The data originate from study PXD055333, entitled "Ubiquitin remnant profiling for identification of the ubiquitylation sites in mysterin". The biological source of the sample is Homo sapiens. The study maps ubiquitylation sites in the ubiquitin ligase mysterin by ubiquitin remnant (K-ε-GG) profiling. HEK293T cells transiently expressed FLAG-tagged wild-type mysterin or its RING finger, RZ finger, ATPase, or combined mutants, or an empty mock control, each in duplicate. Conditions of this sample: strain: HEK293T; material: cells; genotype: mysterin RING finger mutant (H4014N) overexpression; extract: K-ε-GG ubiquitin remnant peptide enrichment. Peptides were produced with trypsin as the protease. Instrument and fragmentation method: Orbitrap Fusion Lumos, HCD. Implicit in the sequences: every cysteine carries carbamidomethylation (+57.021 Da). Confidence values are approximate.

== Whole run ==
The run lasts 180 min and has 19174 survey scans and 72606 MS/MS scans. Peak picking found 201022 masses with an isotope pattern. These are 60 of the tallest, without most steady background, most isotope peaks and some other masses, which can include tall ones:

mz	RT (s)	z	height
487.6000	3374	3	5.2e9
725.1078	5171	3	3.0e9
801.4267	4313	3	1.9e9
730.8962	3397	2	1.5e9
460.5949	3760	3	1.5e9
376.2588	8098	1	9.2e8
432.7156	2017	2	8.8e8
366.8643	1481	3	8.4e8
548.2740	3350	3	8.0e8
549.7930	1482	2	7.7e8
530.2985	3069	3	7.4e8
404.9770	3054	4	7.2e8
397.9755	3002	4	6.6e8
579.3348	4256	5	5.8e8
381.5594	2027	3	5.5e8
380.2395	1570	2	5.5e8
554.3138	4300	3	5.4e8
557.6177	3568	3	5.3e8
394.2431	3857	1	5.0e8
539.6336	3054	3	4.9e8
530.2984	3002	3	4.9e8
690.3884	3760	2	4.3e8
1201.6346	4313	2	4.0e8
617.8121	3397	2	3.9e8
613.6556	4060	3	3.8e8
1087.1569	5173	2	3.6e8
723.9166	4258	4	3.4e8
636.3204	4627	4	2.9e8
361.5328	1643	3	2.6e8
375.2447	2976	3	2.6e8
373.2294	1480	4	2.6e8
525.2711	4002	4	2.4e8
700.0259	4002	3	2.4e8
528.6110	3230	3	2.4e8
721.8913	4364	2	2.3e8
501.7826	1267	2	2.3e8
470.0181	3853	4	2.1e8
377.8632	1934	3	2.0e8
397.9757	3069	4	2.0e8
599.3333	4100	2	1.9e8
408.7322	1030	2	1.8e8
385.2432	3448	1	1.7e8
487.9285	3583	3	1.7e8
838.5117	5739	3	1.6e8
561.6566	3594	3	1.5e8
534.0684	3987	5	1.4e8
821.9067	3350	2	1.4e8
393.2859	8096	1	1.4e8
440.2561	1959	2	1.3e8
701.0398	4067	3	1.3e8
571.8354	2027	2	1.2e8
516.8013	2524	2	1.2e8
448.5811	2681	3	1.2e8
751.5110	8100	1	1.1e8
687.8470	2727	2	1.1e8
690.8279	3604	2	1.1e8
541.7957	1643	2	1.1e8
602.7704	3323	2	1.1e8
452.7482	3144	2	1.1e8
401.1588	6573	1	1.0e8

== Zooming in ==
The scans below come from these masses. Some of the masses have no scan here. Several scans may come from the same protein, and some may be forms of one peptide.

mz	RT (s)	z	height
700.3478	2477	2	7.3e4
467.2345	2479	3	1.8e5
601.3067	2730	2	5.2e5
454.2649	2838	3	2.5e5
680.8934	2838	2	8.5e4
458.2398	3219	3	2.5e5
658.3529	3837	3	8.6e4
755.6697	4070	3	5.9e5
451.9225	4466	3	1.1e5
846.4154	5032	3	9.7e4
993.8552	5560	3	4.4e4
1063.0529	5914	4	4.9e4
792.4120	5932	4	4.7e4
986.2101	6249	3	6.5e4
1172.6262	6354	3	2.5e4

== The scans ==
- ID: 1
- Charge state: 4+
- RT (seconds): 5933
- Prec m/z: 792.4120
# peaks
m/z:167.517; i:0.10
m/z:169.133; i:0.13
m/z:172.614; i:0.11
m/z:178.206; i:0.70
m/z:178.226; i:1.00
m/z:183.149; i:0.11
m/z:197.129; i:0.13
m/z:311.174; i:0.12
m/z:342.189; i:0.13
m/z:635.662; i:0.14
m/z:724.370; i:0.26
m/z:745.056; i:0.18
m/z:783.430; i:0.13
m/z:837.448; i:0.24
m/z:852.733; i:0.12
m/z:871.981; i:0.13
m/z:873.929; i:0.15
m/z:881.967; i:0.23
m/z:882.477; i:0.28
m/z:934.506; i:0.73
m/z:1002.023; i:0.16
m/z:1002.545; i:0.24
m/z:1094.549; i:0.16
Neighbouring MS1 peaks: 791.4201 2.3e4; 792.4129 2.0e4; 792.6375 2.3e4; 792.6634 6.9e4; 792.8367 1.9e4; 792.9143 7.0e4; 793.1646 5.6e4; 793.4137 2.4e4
Interpreted peaks: 724.370 y(6) | 837.448 y(7) +I | 934.506 y(8) +P | 1094.549 y(9) +C | 342.189 b(3) +MPL | 881.967 b(14) 2+ | 745.056 b(18) 3+
Hits:
- MPLQELCLHTK[+114.0429]LLAPVNCPIADFLMK: 60%
- other: 40%

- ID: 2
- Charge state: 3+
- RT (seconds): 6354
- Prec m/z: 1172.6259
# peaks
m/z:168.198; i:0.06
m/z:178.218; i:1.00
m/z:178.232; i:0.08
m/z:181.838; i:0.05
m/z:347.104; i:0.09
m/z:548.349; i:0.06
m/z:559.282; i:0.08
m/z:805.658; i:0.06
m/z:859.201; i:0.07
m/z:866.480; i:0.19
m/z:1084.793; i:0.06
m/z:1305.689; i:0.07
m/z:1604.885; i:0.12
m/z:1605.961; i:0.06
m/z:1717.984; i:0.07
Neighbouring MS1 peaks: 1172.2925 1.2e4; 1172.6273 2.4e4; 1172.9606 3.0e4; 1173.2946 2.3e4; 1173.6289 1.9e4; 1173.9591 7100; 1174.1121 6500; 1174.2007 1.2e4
Interpreted peaks: 559.282 y(4) | 866.480 y(7) +PPL | 1604.885 y(14) | 347.104 b(3) +CDA
Hits:
- CDAVLCTLPLGVLK[+114.0429]QQPPAVQFVPPLPEWK picked at isotope +1: 60%
- other: 40%

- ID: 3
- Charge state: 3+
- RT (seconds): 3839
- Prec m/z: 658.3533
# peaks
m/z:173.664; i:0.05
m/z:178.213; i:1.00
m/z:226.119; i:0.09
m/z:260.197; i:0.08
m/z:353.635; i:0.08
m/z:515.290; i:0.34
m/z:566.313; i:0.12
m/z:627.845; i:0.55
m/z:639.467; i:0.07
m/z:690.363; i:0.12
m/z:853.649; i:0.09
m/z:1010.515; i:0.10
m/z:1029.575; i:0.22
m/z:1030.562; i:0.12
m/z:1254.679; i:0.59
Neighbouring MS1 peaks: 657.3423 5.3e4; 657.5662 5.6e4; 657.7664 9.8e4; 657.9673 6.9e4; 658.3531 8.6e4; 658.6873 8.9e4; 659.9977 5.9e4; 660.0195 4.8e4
Interpreted peaks: 1029.575 y(8) | 515.290 y(8) 2+ | 1254.679 y(10) +PQ | 627.845 y(10) 2+ | 226.119 int(PQ)
Hits:
- GIFGSSAVPQPK[+114.0429]ETVVSR: 60%
- other: 40%

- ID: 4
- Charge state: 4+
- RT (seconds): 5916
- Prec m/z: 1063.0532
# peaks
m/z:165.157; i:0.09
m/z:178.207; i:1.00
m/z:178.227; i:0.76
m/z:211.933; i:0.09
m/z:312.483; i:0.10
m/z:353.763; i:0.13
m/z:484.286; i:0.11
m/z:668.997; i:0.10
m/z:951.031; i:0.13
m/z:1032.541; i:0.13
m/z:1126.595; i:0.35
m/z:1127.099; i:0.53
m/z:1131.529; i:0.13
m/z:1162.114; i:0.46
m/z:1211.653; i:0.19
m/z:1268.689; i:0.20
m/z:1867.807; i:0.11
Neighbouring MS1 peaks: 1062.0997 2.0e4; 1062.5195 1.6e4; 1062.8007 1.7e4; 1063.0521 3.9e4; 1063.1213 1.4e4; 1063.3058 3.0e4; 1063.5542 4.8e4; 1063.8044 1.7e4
Interpreted peaks: 951.031 y(17) 2+ | 1126.595 y(20) 2+ +GMY | 1162.114 y(21) 2+ +A | 1211.653 y(22) 2+ +V | 484.286 int(VK[+114.0429]AA) | 1127.099 y(20) 2+ M+1
Hits:
- DVNTNSENWAVVK[+114.0429]AALVAGMYPNLVHVDRENLVLTGPK picked at isotope +1: 55%
- other: 45%

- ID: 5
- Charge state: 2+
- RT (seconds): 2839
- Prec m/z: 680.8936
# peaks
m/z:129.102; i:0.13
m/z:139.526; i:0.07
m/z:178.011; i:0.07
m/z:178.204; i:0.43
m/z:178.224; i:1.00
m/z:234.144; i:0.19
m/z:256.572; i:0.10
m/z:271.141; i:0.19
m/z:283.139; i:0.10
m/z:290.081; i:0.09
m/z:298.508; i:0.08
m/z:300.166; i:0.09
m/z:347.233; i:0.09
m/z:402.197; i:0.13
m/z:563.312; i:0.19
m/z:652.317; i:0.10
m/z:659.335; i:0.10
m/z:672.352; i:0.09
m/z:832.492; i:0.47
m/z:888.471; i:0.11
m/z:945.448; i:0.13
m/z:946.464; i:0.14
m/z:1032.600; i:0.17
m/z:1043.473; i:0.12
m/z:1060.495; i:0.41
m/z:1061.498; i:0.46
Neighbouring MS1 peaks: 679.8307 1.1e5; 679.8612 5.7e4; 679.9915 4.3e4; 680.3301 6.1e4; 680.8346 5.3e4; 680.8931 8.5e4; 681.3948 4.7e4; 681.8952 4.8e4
Interpreted peaks: 234.144 y(2) +SK | 563.312 y(4) +SK[+114.0429] | 832.492 y(7) +GLV | 1032.600 y(9) +SL | 129.102 y(1)-H2O
Hits:
- LSQSLGLVSK[+114.0429]SK: 90%

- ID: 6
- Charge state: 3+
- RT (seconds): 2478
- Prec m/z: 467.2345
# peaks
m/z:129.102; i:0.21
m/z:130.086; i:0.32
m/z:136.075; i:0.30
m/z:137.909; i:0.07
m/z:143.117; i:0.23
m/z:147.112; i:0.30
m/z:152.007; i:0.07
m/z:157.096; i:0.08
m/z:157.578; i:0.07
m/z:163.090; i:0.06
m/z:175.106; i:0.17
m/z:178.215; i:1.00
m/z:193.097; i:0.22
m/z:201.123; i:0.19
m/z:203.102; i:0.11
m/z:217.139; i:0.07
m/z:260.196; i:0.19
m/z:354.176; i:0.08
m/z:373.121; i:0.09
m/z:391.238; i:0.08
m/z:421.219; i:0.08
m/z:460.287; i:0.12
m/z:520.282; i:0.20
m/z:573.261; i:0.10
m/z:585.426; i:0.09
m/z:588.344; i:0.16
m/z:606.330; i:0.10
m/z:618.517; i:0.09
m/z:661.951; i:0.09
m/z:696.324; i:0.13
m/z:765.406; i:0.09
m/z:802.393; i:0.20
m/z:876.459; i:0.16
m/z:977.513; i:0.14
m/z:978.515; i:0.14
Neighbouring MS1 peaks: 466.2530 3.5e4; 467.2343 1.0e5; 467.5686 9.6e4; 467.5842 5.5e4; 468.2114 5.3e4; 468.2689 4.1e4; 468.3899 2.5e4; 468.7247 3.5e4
Interpreted peaks: 147.112 y(1) +K | 260.196 y(2) +L | 391.238 y(3) +M | 520.282 y(4) +E | 876.459 y(6) +NK[+114.0429] | 977.513 y(7) +T | 203.102 b(2) +TT | 129.102 y(1)-H2O | 130.086 y(1)-NH3 | 175.106 a(2) | 136.075 immonium Y | 978.515 y(7) M+1
Hits:
- TTGYTNK[+114.0429]EMLK: 99%

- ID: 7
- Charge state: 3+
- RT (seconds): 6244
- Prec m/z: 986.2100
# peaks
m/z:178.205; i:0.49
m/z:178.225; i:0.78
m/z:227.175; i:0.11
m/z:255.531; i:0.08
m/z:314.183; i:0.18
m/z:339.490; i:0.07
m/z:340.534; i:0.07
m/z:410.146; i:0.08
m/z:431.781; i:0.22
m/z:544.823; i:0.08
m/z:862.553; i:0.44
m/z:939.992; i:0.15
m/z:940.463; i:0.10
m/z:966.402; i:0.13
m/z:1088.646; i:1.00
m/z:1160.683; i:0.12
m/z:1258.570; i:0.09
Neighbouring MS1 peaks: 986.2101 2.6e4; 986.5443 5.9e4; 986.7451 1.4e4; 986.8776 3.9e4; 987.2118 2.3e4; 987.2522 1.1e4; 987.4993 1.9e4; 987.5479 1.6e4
Interpreted peaks: 862.553 y(8) | 431.781 y(8) 2+ | 1088.646 y(10) +PE | 544.823 y(10) 2+ | 227.175 b(2) +LL | 314.183 int(K[+114.0429]A)
Hits:
- LLAPVNCPIADFLMK[+114.0429]APEPPPALIVR: 60%
- other: 40%

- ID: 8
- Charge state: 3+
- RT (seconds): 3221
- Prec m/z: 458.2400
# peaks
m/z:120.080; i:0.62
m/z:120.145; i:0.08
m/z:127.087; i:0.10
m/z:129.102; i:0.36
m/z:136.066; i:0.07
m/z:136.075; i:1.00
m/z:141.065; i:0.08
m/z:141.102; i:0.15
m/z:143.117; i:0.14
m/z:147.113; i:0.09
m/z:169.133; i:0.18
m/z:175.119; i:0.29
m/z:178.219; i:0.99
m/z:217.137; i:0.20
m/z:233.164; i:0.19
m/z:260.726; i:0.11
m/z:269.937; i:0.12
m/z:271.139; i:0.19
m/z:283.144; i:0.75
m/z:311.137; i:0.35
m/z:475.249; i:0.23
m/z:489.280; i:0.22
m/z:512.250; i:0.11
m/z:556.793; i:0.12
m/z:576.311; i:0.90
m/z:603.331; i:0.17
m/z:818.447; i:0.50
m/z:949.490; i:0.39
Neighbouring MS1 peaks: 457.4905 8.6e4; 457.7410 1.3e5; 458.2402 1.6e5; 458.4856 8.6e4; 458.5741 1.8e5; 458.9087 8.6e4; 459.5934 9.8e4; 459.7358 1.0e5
Interpreted peaks: 175.119 y(1) +R | 489.280 y(4) +SNL | 576.311 y(5) +S | 818.447 y(6) +K[+114.0429] | 949.490 y(7) +M | 475.249 y(7) 2+ | 311.137 b(2) +YF | 283.144 a(2) | 120.080 immonium F | 136.075 immonium Y
Hits:
- YFIMK[+114.0429]SSNLR: 99%

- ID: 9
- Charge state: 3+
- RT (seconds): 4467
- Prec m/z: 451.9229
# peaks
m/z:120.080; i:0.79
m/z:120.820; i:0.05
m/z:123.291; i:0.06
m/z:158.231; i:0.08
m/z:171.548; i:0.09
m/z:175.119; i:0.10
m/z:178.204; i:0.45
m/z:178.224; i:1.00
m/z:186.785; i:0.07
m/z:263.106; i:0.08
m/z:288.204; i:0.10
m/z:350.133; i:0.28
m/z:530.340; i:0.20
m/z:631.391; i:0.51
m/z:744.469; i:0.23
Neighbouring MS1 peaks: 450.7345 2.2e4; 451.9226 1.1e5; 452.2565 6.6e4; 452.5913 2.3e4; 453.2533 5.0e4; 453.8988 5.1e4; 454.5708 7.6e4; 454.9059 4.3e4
Interpreted peaks: 175.119 y(1) +R | 288.204 y(2) +L | 530.340 y(3) +K[+114.0429] | 631.391 y(4) +T | 744.469 y(5) +L | 350.133 b(3) +FSD | 120.080 immonium F
Hits:
- FSDFLLTK[+114.0429]LR: 99%

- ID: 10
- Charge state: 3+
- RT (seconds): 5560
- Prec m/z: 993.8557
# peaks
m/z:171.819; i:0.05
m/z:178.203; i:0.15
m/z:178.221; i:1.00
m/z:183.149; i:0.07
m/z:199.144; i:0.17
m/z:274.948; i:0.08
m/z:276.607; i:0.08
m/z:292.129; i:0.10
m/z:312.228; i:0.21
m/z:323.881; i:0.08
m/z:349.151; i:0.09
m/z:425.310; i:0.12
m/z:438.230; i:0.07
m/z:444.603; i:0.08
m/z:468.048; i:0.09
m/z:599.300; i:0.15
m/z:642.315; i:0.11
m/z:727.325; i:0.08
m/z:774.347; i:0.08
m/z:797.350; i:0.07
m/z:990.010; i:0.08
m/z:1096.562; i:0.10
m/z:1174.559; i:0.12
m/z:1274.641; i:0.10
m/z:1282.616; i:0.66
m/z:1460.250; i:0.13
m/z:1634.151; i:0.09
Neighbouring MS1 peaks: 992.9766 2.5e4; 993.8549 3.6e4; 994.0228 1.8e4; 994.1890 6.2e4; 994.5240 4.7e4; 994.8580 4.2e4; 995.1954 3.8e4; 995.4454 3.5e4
Interpreted peaks: 797.350 y(6) | 1282.616 y(10) | 199.144 b(2) +VV | 312.228 b(3) +L | 425.310 b(4) +I | 276.607 y(4)-NH3 2+
Hits:
- VVLIVGETGSGK[+114.0429]TTQIPQFLLDDCFK: 60%
- other: 40%

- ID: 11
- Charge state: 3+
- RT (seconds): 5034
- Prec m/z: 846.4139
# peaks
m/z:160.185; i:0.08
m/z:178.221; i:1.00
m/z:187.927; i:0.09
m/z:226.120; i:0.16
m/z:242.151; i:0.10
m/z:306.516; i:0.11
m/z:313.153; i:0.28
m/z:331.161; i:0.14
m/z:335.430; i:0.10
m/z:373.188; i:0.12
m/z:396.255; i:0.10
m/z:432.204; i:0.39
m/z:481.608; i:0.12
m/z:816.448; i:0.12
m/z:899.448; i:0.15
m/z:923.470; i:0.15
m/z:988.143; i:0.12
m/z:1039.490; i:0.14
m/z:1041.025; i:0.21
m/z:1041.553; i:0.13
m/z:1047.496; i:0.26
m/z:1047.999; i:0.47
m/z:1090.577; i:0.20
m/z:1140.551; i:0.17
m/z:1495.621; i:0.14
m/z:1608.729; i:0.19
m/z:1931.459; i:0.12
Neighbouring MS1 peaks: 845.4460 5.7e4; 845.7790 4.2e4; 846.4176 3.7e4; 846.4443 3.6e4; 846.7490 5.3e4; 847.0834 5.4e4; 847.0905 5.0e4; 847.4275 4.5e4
Interpreted peaks: 432.204 y(3) +PCR | 1495.621 y(11) | 1608.729 y(12) +L | 1047.496 y(16) 2+ | 331.161 b(3) +TTQ | 313.153 b(3)-H2O | 373.188 int(PQF) | 1047.999 y(16) 2+ M+1
Hits:
- TTQIPQFLLDDCFK[+114.0429]NGIPCR: 90%

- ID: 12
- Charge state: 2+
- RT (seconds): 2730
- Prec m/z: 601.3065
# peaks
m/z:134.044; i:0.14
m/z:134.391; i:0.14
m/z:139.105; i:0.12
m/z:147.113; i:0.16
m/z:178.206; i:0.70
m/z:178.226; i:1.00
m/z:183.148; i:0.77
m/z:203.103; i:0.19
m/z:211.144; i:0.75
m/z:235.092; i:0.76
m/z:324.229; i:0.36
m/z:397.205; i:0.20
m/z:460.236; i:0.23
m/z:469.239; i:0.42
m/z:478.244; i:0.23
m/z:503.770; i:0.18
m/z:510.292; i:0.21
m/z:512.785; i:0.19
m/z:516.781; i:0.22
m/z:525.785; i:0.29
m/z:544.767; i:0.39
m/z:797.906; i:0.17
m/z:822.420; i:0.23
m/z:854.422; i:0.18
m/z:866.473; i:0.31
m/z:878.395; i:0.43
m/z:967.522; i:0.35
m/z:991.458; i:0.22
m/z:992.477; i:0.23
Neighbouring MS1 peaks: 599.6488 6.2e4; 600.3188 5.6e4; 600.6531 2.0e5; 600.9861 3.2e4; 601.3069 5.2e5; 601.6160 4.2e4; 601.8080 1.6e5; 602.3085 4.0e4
Interpreted peaks: 134.044 y(1) +D | 235.092 y(2) +T | 878.395 y(7) | 991.458 y(8) +L | 544.767 y(9) 2+ +P | 211.144 b(2) +LP | 324.229 b(3) +L | 510.292 b(5) +GE | 866.473 b(7) +K[+114.0429]N | 967.522 b(8) +T | 525.785 b(9)-H2O 2+ | 183.148 a(2) | 203.103 int(TT) | 397.205 int(PLGE)
Hits:
- LPLGEK[+114.0429]NTTD: 99%

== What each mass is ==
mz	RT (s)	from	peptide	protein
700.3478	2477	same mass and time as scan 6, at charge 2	TTGYTNK[+114.0429]EMLK	YTHDC2
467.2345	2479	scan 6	TTGYTNK[+114.0429]EMLK	YTHDC2
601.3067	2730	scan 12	LPLGEK[+114.0429]NTTD	YTHDC2
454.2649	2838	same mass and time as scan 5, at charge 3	LSQSLGLVSK[+114.0429]SK	YTHDC2
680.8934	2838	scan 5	LSQSLGLVSK[+114.0429]SK	YTHDC2
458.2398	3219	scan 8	YFIMK[+114.0429]SSNLR	YTHDC2
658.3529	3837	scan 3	GIFGSSAVPQPK[+114.0429]ETVVSR (uncertain)	KDM1A, if the peptide is right
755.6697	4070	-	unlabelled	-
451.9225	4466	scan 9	FSDFLLTK[+114.0429]LR	YTHDC2
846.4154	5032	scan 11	TTQIPQFLLDDCFK[+114.0429]NGIPCR	YTHDC2
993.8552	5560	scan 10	VVLIVGETGSGK[+114.0429]TTQIPQFLLDDCFK (uncertain)	YTHDC2, if the peptide is right
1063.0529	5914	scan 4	DVNTNSENWAVVK[+114.0429]AALVAGMYPNLVHVDRENLVLTGPK picked at isotope +1 (uncertain)	YTHDC2, if the peptide is right
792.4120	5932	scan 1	MPLQELCLHTK[+114.0429]LLAPVNCPIADFLMK (uncertain)	YTHDC2, if the peptide is right
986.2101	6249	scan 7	LLAPVNCPIADFLMK[+114.0429]APEPPPALIVR (uncertain)	YTHDC2, if the peptide is right
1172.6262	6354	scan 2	CDAVLCTLPLGVLK[+114.0429]QQPPAVQFVPPLPEWK picked at isotope +1 (uncertain)	KDM1A, if the peptide is right

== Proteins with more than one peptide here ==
- Scans 5, 6, 8, 9, 11 and 12: 6 peptides of 3'-5' RNA helicase YTHDC2 (YTHDC2, Q9H6S0). These scans cover residues 81-92, 223-242, 324-333, 386-396, 1290-1299 and 1421-1430 of its 1430 residues. Scans 1, 4, 7 and 10 may belong here too.